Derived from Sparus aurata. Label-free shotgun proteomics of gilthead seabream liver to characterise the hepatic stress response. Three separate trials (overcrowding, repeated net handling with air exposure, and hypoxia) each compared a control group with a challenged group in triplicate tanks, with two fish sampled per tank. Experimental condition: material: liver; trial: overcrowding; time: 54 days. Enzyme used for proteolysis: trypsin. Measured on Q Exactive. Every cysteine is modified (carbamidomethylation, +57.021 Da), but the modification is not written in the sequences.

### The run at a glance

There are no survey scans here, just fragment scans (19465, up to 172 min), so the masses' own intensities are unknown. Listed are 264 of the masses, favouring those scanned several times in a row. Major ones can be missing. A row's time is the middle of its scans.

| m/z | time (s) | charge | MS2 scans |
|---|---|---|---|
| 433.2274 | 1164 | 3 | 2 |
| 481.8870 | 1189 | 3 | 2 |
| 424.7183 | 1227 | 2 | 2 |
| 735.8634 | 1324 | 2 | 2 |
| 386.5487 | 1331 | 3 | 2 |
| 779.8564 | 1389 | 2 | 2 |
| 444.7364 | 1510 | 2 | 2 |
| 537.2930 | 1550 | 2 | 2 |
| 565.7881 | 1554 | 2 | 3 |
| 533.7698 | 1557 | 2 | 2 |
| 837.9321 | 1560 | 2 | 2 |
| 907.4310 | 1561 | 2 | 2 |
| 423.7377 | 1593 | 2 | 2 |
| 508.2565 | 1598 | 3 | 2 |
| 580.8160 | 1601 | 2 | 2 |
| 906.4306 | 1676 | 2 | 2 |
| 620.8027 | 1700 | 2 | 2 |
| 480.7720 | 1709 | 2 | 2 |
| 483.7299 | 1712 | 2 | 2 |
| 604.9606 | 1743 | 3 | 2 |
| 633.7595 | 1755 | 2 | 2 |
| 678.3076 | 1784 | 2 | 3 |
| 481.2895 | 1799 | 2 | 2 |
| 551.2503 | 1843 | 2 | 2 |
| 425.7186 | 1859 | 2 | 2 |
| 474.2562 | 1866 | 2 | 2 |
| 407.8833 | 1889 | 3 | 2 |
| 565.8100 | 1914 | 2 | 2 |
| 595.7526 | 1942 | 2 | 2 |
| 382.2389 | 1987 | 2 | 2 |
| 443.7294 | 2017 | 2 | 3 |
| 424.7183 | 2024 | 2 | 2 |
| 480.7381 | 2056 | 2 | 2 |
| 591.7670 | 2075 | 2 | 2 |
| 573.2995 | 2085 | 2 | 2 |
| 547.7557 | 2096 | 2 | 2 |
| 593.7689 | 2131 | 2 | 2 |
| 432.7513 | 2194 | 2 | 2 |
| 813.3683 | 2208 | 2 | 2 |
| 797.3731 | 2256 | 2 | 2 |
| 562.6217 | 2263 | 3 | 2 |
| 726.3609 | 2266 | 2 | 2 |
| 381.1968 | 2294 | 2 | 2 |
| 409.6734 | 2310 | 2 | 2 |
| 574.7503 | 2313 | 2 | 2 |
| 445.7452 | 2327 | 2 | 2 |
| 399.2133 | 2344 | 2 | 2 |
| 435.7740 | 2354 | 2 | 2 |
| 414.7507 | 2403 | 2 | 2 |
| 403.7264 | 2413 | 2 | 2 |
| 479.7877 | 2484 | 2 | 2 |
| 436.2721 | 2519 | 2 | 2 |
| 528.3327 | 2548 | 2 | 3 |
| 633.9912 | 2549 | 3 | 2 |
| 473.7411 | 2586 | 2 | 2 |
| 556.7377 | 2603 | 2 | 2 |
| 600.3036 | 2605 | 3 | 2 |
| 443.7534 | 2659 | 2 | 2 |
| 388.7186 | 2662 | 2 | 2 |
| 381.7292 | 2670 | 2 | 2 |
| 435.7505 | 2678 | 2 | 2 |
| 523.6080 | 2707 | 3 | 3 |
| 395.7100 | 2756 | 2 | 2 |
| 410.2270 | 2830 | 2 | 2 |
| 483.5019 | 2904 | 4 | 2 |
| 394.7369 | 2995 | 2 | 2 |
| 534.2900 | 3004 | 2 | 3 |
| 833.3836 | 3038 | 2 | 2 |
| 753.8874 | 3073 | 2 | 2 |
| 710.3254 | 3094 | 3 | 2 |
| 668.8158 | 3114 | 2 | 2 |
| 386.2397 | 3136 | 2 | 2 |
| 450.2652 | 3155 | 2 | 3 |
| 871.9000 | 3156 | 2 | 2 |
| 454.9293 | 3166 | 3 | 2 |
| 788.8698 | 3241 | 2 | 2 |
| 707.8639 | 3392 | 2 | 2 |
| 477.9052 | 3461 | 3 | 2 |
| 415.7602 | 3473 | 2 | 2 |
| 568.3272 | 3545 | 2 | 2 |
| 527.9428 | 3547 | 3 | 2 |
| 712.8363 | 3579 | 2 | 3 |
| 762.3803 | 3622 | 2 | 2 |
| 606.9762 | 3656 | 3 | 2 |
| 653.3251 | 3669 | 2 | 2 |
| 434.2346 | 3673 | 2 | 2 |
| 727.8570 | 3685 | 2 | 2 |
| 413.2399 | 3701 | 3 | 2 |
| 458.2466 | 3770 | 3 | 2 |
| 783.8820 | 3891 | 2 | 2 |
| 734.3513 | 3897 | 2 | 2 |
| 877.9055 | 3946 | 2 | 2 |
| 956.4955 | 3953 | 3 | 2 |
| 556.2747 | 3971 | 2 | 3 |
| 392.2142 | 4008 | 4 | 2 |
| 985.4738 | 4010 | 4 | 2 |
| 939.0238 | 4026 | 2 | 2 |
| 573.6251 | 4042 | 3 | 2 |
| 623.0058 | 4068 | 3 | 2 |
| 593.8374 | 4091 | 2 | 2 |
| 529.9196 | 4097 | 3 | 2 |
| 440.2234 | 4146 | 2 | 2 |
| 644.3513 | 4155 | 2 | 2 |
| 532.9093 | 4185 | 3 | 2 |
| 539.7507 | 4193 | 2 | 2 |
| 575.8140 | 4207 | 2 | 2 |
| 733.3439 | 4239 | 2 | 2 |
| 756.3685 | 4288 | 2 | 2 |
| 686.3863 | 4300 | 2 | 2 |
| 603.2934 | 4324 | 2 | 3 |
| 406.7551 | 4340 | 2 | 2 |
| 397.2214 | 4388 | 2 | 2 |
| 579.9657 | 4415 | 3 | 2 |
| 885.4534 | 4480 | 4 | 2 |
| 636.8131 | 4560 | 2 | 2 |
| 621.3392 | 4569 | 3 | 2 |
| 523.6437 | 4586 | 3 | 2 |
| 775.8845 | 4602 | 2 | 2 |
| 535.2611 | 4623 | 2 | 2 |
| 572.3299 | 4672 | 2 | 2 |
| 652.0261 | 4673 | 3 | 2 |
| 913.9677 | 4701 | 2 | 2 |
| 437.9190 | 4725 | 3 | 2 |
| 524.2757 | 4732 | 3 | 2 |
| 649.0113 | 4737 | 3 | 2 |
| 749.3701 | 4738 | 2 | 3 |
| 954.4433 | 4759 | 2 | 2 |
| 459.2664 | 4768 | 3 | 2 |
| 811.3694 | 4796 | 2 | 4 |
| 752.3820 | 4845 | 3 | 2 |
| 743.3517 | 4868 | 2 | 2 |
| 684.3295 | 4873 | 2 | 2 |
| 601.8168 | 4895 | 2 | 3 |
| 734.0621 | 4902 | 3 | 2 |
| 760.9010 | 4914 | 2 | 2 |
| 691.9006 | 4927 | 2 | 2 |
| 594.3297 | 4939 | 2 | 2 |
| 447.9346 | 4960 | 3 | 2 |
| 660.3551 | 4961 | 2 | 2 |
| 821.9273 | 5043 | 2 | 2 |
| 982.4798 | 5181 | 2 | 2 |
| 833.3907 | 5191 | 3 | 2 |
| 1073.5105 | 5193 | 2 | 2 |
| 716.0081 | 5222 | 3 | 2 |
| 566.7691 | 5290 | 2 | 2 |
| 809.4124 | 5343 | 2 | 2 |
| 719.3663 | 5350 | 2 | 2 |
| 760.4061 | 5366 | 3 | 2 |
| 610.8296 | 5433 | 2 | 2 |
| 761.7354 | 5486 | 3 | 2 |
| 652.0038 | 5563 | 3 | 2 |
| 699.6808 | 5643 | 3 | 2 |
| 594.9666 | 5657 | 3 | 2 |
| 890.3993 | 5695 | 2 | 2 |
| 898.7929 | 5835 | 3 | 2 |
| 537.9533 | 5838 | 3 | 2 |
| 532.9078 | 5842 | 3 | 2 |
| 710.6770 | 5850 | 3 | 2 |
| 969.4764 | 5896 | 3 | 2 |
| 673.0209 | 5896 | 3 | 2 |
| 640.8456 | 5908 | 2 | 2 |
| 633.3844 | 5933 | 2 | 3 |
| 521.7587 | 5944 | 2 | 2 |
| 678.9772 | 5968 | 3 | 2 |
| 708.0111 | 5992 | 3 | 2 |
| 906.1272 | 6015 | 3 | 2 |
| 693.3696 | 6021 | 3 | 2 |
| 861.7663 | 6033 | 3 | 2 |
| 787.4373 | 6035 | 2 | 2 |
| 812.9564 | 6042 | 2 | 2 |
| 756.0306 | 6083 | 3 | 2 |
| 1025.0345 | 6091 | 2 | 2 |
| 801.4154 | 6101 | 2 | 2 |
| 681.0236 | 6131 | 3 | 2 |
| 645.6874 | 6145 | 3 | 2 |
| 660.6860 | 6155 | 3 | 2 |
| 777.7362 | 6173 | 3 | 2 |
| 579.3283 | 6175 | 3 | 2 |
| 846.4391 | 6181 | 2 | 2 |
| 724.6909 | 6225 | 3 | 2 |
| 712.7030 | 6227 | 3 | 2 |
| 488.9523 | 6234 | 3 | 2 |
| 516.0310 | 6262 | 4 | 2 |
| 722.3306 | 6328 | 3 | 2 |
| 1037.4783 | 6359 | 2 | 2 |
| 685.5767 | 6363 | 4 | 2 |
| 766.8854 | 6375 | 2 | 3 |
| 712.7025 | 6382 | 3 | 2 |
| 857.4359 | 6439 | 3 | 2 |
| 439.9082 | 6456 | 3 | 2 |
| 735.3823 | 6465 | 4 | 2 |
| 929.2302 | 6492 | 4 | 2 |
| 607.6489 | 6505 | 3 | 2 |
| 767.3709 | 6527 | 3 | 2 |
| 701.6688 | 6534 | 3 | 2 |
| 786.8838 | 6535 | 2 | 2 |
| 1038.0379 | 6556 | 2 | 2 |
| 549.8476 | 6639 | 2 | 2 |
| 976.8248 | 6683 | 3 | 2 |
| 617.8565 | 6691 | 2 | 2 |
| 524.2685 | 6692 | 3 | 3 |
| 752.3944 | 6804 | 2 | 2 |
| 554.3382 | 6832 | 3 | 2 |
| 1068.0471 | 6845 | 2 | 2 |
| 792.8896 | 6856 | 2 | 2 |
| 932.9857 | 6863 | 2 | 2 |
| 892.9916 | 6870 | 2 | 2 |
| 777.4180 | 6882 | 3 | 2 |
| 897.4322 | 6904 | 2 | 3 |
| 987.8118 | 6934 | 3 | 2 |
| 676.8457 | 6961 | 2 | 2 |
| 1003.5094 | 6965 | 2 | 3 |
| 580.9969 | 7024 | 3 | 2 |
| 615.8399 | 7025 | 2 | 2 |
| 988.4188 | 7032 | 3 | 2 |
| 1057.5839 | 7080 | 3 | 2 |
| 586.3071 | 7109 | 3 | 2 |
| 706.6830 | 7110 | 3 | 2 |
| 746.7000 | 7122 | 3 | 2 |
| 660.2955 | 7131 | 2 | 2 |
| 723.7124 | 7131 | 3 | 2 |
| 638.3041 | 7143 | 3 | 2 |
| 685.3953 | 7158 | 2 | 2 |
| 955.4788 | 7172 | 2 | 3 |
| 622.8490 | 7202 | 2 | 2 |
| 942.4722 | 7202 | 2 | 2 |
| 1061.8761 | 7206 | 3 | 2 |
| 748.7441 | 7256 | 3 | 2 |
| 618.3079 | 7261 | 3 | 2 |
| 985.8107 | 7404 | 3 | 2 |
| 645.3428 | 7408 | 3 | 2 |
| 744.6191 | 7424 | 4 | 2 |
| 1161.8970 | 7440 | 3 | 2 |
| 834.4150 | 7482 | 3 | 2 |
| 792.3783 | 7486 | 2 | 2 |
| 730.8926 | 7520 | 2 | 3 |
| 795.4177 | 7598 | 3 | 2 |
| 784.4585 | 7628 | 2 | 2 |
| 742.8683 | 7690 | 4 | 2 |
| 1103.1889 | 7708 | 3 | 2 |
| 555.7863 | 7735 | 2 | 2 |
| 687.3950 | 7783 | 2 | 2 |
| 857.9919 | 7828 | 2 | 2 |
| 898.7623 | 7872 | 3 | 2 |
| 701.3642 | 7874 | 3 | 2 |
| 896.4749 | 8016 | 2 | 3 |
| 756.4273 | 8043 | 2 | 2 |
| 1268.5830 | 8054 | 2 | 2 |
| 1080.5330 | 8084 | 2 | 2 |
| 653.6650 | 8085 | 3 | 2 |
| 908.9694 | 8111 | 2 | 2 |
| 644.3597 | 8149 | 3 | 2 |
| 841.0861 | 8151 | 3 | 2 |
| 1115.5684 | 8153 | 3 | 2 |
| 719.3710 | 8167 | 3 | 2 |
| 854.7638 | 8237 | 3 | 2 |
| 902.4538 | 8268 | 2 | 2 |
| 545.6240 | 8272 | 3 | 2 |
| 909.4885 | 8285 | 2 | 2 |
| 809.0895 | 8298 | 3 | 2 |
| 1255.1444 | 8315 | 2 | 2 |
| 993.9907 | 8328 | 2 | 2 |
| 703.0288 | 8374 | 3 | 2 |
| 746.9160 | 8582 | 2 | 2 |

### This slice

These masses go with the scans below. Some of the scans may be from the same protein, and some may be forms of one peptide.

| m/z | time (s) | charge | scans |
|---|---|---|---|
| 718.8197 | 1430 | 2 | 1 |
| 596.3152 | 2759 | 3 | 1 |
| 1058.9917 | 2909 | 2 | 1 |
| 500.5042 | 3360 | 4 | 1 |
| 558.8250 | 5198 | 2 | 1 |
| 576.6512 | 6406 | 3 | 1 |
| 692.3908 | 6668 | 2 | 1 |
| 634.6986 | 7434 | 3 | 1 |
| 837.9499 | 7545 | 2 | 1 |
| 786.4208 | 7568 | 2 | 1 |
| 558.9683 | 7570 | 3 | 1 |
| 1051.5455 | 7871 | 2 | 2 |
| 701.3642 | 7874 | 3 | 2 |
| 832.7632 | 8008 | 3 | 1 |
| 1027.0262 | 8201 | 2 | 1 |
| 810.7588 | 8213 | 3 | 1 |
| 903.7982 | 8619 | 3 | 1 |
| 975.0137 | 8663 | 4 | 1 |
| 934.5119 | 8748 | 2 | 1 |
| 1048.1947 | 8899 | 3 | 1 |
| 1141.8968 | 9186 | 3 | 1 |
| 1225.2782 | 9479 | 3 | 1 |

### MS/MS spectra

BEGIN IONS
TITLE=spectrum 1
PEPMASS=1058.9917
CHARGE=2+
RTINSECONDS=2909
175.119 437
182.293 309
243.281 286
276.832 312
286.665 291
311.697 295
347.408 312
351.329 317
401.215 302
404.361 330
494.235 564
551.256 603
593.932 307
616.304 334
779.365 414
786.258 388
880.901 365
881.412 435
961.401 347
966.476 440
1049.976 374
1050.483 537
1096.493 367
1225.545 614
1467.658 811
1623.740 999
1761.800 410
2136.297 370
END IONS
Peak annotations: y1 (175.119), y3 (401.215), b4 (494.235), b5 (551.256), y5 (616.304), y6 (779.365), y15^2+ (880.901), prec-18^2+ (1049.976), prec-17^2+ (1050.483), y10 (1225.545), y12 (1467.658), y14 (1623.740)
Sequences that fit: {"LNEHGVNQEMSVYNTPER": "99%"}
Source protein: Vitellogenin domain-containing protein (apobb.1, A0A671W882)

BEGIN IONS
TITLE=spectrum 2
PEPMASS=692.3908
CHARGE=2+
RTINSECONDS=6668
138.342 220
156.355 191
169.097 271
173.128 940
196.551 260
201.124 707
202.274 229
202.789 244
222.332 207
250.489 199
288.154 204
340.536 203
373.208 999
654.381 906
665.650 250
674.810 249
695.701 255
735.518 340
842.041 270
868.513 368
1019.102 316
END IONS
Peak annotations: int PA (169.097), a2 (173.128), b2 (201.124), b3 (288.154), y3 (373.208), y6 (654.381), y8 (868.513)
Sequences that fit: {"SLSDLTLPALPEK": "90%"}
Source protein: Apolipoprotein B (APOB, A0A671VIR8)

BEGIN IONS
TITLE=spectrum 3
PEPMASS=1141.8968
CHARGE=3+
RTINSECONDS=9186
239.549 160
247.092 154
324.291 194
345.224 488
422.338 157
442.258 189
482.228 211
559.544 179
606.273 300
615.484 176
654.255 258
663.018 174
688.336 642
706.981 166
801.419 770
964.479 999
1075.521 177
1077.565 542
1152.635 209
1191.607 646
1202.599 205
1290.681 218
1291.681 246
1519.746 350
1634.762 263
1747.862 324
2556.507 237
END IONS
Peak annotations: y3 (345.224), y6 (688.336), y7 (801.419), y8 (964.479), y9 (1077.565), y10 (1191.607), y11 (1290.681), y11 13C (1291.681), y13 (1519.746), y14 (1634.762), y15 (1747.862)
Sequences that fit: {"ANMDGTVLDDYLVLGVLDNDVNLYLNNDGLR": "90%"}
Source protein: Vitellogenin domain-containing protein (apobb.1, A0A671W882)

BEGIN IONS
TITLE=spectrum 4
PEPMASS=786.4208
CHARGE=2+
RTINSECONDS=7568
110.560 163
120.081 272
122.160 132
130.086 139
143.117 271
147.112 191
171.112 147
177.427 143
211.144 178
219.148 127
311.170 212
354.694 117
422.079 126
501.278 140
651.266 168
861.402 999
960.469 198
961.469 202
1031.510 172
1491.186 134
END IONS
Peak annotations: y1-17 (130.086), a2 (143.117), y1 (147.112), b2 (171.112), int PL (211.144), y5 (651.266), y7 (861.402), y8 (960.469), y8 13C (961.469), y9 (1031.510)
Sequences that fit: {"GIVSALAVPLMEEDK": "90%"}
Source protein: Vitellogenin domain-containing protein (apobb.1, A0A671W882)

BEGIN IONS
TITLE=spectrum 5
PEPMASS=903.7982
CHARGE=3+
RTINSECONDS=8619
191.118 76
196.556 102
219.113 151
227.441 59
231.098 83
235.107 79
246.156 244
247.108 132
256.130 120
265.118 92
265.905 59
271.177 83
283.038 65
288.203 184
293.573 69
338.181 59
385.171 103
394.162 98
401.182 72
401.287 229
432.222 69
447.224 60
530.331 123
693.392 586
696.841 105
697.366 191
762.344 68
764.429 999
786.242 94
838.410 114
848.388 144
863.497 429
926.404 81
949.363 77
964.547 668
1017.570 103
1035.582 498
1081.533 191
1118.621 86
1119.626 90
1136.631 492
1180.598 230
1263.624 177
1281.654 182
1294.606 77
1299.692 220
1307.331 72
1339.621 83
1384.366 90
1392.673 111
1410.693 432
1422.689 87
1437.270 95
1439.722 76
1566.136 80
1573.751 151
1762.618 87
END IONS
Peak annotations: a2 (191.118), b2 (219.113), int TE (231.098), int AY (235.107), int YT-18 (247.108), int PTG (256.130), int YT (265.118), y2-17 (271.177), y2 (288.203), int PTGE (385.171), int TEY (394.162), y3 (401.287), b4 (447.224), y4 (530.331), y5 (693.392), b13-18^2+ (696.841), b6 (697.366), y6 (764.429), y7 (863.497), y8 (964.547), y9-18 (1017.570), y9 (1035.582), b10 (1081.533), y10-18 (1118.621), y10-18 13C (1119.626), y10 (1136.631), b11 (1180.598), b12 (1281.654), y11 (1299.692), b13-18 (1392.673), b13 (1410.693), b14 (1573.751)
Sequences that fit: {"FAVELHPTGEVTEYTATVAYELLR": "99%"}
Source protein: Vitellogenin domain-containing protein (apobb.1, A0A671W882)

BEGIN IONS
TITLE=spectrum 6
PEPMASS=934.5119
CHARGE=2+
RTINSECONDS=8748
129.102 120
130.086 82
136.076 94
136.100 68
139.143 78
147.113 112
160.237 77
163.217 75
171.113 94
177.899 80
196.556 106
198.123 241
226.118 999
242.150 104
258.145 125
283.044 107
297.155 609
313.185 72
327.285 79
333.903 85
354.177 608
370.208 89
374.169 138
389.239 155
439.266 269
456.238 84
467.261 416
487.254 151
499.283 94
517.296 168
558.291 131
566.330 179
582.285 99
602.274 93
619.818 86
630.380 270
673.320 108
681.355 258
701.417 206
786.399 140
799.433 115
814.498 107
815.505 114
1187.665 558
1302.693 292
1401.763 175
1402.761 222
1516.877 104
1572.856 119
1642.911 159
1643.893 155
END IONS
Peak annotations: y1-18 (129.102), y1-17 (130.086), y1 (147.113), int GI (171.113), a2 (198.123), b2 (226.118), int LQ (242.150), y2-18 (258.145), b3 (297.155), int ALQ (313.185), b4 (354.177), int QAGI (370.208), int PFE (374.169), y3 (389.239), a5 (439.266), b5 (467.261), int PFEL (487.254), y4-18 (499.283), y4 (517.296), int PFELA (558.291), b6 (566.330), y5 (630.380), b7 (681.355), y6 (701.417), y7 (814.498), y10 (1187.665), y11 (1302.693), y12 (1401.763), y12 13C (1402.761), y15 (1642.911)
Sequences that fit: {"PQAGIVDPFELALQLEK": "99%"}
Source protein: Arsenite methyltransferase (AS3MT, A0A671TYC6)

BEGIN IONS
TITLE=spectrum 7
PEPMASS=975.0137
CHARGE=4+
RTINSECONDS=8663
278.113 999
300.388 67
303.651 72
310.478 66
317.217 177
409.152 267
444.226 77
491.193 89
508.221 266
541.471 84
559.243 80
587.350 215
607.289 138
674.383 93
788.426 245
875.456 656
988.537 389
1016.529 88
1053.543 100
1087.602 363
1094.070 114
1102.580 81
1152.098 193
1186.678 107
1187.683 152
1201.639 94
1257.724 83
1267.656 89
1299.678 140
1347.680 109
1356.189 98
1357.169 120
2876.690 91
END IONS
Peak annotations: b2 (278.113), y3 (317.217), b3 (409.152), int NMVV (444.226), b4-17 (491.193), b4 (508.221), y6 (587.350), b5 (607.289), y7 (674.383), y8 (788.426), y9 (875.456), y10 (988.537), y11 (1087.602), y12 (1186.678), y12 13C (1187.683), y13 (1257.724), prec^3+ (1299.678), b23^2+ (1356.189)
Sequences that fit: {"YNMVVVSPILEREELHDTLWNTAVVISNSGNVLGK": "90%"}
Source protein: Beta-ureidopropionase (UPB1, A0A671XIF1)

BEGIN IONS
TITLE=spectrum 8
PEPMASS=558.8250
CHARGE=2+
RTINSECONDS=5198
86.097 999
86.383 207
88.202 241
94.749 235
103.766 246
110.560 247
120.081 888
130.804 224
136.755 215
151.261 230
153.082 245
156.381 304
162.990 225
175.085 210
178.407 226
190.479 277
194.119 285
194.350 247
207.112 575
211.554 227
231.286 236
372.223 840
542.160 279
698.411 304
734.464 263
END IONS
Peak annotations: Imm-L/I (86.097), Imm-F (120.081), a2 (207.112), y4 (372.223), y8 (698.411)
Sequences that fit: {"FSLAGVVAPGAK": "60%"}
Source protein: Apolipoprotein B (APOB, A0A671VIR8), if the peptide is right

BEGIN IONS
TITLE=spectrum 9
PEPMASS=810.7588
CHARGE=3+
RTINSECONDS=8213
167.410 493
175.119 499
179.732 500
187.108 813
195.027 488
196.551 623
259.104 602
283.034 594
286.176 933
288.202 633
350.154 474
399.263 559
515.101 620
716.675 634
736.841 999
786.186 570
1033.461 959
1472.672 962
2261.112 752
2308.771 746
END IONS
Peak annotations: y1 (175.119), b2 (187.108), b3 (286.176), b4 (399.263), y12^2+ (736.841), y12 (1472.672)
Sequences that fit: {"SVVLYVILAPYDNEQSDLVHR": "90%"}
Source protein: Proteasome 26S subunit, non-ATPase 12 (PSMD12, A0A671ULZ7)

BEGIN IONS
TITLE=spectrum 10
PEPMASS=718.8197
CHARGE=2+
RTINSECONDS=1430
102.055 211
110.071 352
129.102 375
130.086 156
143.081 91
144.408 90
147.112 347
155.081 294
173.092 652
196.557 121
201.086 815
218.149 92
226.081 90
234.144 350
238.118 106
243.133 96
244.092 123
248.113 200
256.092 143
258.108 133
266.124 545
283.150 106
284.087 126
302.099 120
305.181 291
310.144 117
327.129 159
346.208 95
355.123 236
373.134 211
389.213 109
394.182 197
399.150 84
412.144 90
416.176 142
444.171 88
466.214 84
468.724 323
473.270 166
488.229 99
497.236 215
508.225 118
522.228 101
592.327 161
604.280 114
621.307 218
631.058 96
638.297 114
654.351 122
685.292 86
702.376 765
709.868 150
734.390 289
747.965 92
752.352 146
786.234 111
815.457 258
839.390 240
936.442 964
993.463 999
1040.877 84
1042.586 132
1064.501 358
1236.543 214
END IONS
Peak annotations: Imm-E (102.055), y1-18 (129.102), y1-17 (130.086), y1 (147.112), int GP (155.081), a2 (173.092), b2 (201.086), y2 (234.144), int GDA (244.092), b3 (258.108), int EGD-18 (284.087), int EGD (302.099), y3 (305.181), b4-18 (355.123), b4 (373.134), a5 (416.176), b5 (444.171), y9^2+ (468.724), y10-18^2+ (488.229), y10^2+ (497.236), y6 (592.327), y7 (752.352), y8 (839.390), y9 (936.442), y10 (993.463), y11 (1064.501), y13 (1236.543)
Sequences that fit: {"AEGDAGPSCSSLASK": "99%"}
Source protein: Protein phosphatase 1G (PPM1G, A0A671YMP4)
Probable co-eluting peptide: GAHQNIIPASTGAAK, charge 2, m/z 718.39; its peaks: y2 (218.149), b3 (266.124), y4 (346.208), b4 (394.182), b5 (508.225), b6 (621.307), y8 (702.376), b7 (734.390), y9 (815.457), y11 (1042.586)

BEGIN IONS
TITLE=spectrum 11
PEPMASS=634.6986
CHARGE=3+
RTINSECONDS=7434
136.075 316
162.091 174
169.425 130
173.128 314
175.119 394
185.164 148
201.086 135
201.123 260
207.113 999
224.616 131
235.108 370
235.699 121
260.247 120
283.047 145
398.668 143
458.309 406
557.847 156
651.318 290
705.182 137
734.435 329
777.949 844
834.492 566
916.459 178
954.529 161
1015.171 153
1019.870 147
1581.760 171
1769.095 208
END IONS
Peak annotations: int IS-28 (173.128), y1 (175.119), int IS (201.123), a2 (207.113), b2 (235.108), y4 (458.309), y13^2+ (734.435), y14^2+ (777.949), y15^2+ (834.492)
Sequences that fit: {"SFISSISLRQPIDALVR": "90%"}
Source protein: Vitellogenin domain-containing protein (apobb.1, A0A671W882)

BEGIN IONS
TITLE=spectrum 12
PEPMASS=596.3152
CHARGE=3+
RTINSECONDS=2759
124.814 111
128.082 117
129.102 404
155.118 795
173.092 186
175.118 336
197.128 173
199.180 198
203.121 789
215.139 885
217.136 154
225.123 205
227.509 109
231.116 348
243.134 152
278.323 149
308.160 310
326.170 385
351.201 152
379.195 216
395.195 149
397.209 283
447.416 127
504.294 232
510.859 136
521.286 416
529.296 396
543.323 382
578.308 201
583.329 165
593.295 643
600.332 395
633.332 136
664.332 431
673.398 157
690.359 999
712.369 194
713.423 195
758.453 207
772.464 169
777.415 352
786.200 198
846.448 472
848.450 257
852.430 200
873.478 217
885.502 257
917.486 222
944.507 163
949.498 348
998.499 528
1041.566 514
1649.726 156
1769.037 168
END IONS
Peak annotations: y1 (175.118), y4 (504.294), b5 (583.329), y5 (633.332), y6 (690.359), b6 (712.369), y8 (846.448), b8-18 (852.430), y9 (917.486), b10 (998.499)
Sequences that fit: {"IRNQAEASAGVGEVVMR": "99%"}
Source protein: Vitellogenin domain-containing protein (apobb.1, A0A671W882)

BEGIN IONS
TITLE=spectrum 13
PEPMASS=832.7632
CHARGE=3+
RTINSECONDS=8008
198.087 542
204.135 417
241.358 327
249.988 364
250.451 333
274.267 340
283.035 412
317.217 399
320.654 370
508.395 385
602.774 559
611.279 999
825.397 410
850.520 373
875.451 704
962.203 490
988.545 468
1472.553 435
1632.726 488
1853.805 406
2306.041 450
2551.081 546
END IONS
Against scan 7, the neutral mass is about 1400.76 Da lighter. Shared peaks include scan 7's y3, y9 and y10.
Peak annotations: y2 (204.135), y3 (317.217), b10-18^2+ (611.279), y9 (875.451), y10 (988.545)
Sequences that fit: {"EELHDTLWNTAVVISNSGNVLGK": "60%"}
Source protein: Beta-ureidopropionase (UPB1, A0A671XIF1), if the peptide is right

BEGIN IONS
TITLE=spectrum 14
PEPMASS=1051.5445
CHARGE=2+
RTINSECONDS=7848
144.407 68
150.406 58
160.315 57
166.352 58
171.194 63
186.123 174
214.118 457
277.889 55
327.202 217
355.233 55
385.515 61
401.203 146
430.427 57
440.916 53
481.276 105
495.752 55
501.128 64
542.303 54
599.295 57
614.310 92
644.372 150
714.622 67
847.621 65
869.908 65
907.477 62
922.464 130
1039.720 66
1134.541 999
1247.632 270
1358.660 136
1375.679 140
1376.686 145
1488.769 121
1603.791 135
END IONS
Peak annotations: a2 (186.123), b2 (214.118), b3 (327.202), int IQI (355.233), int ITAD (401.203), b5-18 (481.276), b6 (614.310), y6 (644.372), y8 (922.464), y10 (1134.541), y11 (1247.632), y12-17 (1358.660), y12 (1375.679), y12 13C (1376.686), y13 (1488.769), y14 (1603.791)
Sequences that fit: {"NVITADIQIPDYDVEAGLR": "99%"}
Source protein: Vitellogenin domain-containing protein (apobb.1, A0A671W882)

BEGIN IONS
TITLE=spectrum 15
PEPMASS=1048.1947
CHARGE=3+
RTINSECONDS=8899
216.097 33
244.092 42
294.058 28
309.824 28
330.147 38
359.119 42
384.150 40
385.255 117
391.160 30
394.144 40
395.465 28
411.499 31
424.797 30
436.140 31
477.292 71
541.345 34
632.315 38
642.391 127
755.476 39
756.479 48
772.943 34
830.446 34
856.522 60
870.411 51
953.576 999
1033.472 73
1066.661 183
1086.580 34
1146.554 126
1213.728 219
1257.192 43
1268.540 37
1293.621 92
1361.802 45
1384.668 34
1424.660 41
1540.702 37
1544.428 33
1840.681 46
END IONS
Peak annotations: int NT (216.097), int NE (244.092), int DNE (359.119), b4-18 (384.150), y3 (385.255), int NEF (391.160), int FMD (394.144), y9^2+ (477.292), y5 (541.345), y6 (642.391), y7 (755.476), y8 (856.522), b8 (870.411), y9 (953.576), b9 (1033.472), y10 (1066.661), b10 (1146.554), y11 (1213.728), b11 (1293.621), b12 (1424.660)
Sequences that fit: {"ADNTIFAHYIFMDNEFFLPTITGVPLR": "99%"}
Source protein: Vitellogenin domain-containing protein (apobb.1, A0A671W882)

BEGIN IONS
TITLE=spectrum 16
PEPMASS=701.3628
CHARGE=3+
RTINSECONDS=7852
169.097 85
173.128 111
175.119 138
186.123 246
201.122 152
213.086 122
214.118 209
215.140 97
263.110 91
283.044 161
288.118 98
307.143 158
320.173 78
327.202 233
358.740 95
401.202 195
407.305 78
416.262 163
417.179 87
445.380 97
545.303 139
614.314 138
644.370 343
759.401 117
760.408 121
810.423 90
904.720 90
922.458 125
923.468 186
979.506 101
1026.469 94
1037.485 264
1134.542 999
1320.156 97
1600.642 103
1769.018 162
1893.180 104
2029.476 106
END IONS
The same neutral mass as scan 14, at another charge and at about the same time. Recurring here: scan 14's b2, b3, b6, y6, y8 and y10.
Peak annotations: y1 (175.119), a2 (186.123), int PD (213.086), b2 (214.118), int IT (215.140), int TAD (288.118), b3 (327.202), int ITAD (401.202), y4 (416.262), y5 (545.303), b6 (614.314), y6 (644.370), y7 (759.401), y8 (922.458), y9 (1037.485), y10 (1134.542)
Sequences that fit: {"NVITADIQIPDYDVEAGLR": "99%"}
Source protein: Vitellogenin domain-containing protein (apobb.1, A0A671W882)

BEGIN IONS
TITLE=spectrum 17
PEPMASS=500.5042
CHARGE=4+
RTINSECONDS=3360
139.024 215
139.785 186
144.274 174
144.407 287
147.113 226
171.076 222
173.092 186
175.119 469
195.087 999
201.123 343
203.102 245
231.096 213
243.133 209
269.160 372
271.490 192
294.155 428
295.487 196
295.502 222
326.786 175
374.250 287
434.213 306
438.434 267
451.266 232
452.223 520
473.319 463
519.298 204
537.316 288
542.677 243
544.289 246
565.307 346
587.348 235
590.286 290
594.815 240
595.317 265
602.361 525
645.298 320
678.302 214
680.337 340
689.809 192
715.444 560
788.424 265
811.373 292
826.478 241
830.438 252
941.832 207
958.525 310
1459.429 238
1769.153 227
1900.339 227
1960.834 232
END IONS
Peak annotations: y1 (147.113), b2 (195.087), int VT (201.123), int TE-28 (203.102), int TE (231.096), int LE (243.133), b3 (294.155), y3 (374.250), b5-18 (434.213), b5 (452.223), y4 (473.319), a6 (537.316), y9^2+ (544.289), b6 (565.307), y10^2+ (594.815), y10^2+ 13C (595.317), y5 (602.361), b7 (680.337), y6 (715.444), b8 (811.373), y7-17 (826.478), y8 (958.525)
Sequences that fit: {"GHVTGIDMTEDQLEVARK": "99%"}
Source protein: Arsenite methyltransferase (AS3MT, A0A671TYC6)

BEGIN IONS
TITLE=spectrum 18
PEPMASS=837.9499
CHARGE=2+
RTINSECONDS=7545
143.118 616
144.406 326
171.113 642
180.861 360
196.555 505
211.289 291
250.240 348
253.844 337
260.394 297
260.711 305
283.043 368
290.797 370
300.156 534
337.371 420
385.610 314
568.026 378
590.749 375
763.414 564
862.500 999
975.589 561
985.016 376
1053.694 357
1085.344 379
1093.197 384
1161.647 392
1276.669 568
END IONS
Peak annotations: a2 (143.118), b2 (171.113), b3 (300.156), y8 (862.500), y9 (975.589), y11 (1161.647), y12 (1276.669)
Sequences that fit: {"AVEVDGELATILTSTR": "90%"}
Source protein: a variant or close relative of Arsenite methyltransferase (AS3MT, A0A671TYC6)

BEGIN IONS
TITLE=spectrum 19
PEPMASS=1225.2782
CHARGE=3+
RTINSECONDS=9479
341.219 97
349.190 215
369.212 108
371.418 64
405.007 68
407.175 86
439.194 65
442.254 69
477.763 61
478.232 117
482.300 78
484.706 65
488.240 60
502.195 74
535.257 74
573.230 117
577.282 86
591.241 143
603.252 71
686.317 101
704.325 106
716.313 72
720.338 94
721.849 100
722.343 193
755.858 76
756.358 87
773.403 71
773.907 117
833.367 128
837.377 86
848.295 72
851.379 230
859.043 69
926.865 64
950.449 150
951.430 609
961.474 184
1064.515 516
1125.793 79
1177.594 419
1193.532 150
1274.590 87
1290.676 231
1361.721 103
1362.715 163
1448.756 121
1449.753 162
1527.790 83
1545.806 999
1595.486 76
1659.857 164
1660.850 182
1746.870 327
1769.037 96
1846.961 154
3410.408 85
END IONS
Peak annotations: int LIN (341.219), y3 (349.190), int PSAL (369.212), y4 (478.232), int PSALL (482.300), b6-18 (591.241), b7-18 (704.325), b7 (722.343), y14^2+ (773.403), y14^2+ 13C (773.907), b8-18 (833.367), y7 (837.377), b8 (851.379), b9 (950.449), y8 (951.430), y9 (1064.515), y10 (1177.594), b12 (1193.532), b13-18 (1274.590), y11 (1290.676), y12 (1361.721), y12 13C (1362.715), y13 (1448.756), y13 13C (1449.753), y14-18 (1527.790), y14 (1545.806), y15 (1659.857), y15 13C (1660.850), y16 (1746.870)
Sequences that fit: {"TFDSSALEVDAGVFAM(ox)GLVSNPSALLINDMLEMAK picked at isotope +1": "90%"}
Source protein: Vitellogenin domain-containing protein (apobb.1, A0A671W882)

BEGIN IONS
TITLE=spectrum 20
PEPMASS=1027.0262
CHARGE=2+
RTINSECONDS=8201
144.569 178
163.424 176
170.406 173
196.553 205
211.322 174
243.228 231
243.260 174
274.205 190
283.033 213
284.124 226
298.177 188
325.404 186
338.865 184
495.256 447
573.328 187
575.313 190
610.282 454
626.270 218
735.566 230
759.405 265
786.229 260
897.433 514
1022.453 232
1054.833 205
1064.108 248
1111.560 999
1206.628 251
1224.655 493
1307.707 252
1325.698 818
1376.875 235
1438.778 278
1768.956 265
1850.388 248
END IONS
Peak annotations: y4 (495.256), y5 (610.282), y8 (897.433), y10 (1111.560), y11-18 (1206.628), y11 (1224.655), y12 (1325.698), y13 (1438.778)
Sequences that fit: {"VN(deam)NANTLTITLSSLDFNSK": "40%", "VNNAN(deam)TLTITLSSLDFNSK": "30%", "VNN(deam)ANTLTITLSSLDFNSK": "20%"}
Source protein: Vitellogenin domain-containing protein (apobb.1, A0A671W882)

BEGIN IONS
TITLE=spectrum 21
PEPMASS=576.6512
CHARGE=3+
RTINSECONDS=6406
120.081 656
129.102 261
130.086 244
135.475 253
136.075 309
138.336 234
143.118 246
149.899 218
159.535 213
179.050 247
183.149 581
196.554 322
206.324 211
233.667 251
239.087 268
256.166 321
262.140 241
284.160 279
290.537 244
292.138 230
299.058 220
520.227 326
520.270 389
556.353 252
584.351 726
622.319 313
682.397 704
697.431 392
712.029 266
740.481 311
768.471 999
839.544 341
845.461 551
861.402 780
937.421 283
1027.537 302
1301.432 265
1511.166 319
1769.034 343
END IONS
Peak annotations: y1-18 (129.102), y1-17 (130.086), int ALA (256.166), y2 (262.140), y4 (520.227), a6 (556.353), b6 (584.351), b7 (697.431), a8 (740.481), b8 (768.471), y7 (861.402)
Sequences that fit: {"RGIVSALAVPLMEEDK": "90%"}
Source protein: Vitellogenin domain-containing protein (apobb.1, A0A671W882)

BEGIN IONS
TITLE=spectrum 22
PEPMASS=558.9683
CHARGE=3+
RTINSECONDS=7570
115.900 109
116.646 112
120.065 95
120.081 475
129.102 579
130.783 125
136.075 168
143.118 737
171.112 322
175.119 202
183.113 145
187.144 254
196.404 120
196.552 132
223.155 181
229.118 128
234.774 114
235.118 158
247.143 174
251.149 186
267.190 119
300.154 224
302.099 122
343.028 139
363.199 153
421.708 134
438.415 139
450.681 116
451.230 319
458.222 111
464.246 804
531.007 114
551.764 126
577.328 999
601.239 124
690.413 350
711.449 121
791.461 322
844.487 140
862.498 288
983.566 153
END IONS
The same neutral mass as scan 18, at another charge and at about the same time. Shared peaks include that scan's b2, b3 and y8.
Peak annotations: a2 (143.118), b2 (171.112), y1 (175.119), int VE (229.118), b3 (300.154), int DGE (302.099), y3 (363.199), y4 (464.246), y5 (577.328), y6 (690.413), y7 (791.461), y8-18 (844.487), y8 (862.498)
Sequences that fit: {"AVEVDGELATILTSTR": "99%"}
Source protein: a variant or close relative of Arsenite methyltransferase (AS3MT, A0A671TYC6)

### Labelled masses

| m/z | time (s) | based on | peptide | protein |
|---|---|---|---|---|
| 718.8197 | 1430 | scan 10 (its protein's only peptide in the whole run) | AEGDAGPSCSSLASK | PPM1G (rests on one peptide) |
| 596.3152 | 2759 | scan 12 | IRNQAEASAGVGEVVMR | apobb.1 |
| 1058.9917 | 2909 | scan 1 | LNEHGVNQEMSVYNTPER | apobb.1 |
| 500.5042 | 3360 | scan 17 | GHVTGIDMTEDQLEVARK | AS3MT |
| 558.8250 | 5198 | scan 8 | FSLAGVVAPGAK (uncertain) | APOB, if the peptide is right |
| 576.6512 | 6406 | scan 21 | RGIVSALAVPLMEEDK | apobb.1 |
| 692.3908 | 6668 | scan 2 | SLSDLTLPALPEK | APOB |
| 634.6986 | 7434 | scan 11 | SFISSISLRQPIDALVR | apobb.1 |
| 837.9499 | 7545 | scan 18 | AVEVDGELATILTSTR | a variant or close relative of AS3MT |
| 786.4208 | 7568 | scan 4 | GIVSALAVPLMEEDK | apobb.1 |
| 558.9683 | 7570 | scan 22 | AVEVDGELATILTSTR | a variant or close relative of AS3MT |
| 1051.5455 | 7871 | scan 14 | NVITADIQIPDYDVEAGLR | apobb.1 |
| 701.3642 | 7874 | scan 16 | NVITADIQIPDYDVEAGLR | apobb.1 |
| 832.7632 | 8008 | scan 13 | EELHDTLWNTAVVISNSGNVLGK (uncertain) | UPB1, if the peptide is right |
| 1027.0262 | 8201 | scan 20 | VN(deam)NANTLTITLSSLDFNSK (uncertain) | apobb.1 |
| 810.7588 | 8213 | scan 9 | SVVLYVILAPYDNEQSDLVHR | PSMD12 |
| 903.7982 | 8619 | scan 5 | FAVELHPTGEVTEYTATVAYELLR | apobb.1 |
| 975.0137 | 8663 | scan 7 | YNMVVVSPILEREELHDTLWNTAVVISNSGNVLGK | UPB1 |
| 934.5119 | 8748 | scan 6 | PQAGIVDPFELALQLEK | AS3MT |
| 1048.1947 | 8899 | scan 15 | ADNTIFAHYIFMDNEFFLPTITGVPLR | apobb.1 |
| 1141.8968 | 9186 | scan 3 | ANMDGTVLDDYLVLGVLDNDVNLYLNNDGLR | apobb.1 |
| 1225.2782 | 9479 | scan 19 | TFDSSALEVDAGVFAM(ox)GLVSNPSALLINDMLEMAK picked at isotope +1 | apobb.1 |

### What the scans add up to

- Scans 1, 3, 4, 5, 11, 12, 14, 15, 16, 19, 20 and 21: 11 peptides of Vitellogenin domain-containing protein (apobb.1, A0A671W882). These scans cover residues 136-151, 376-410, 789-815, 963-986, 1023-1041, 1545-1561, 1656-1674, 1892-1909, 2158-2174 and 3196-3226 of its 3768 residues.
- Scans 6, 17, 18 and 22: 3 peptides of Arsenite methyltransferase (AS3MT, A0A671TYC6) or of its close relatives.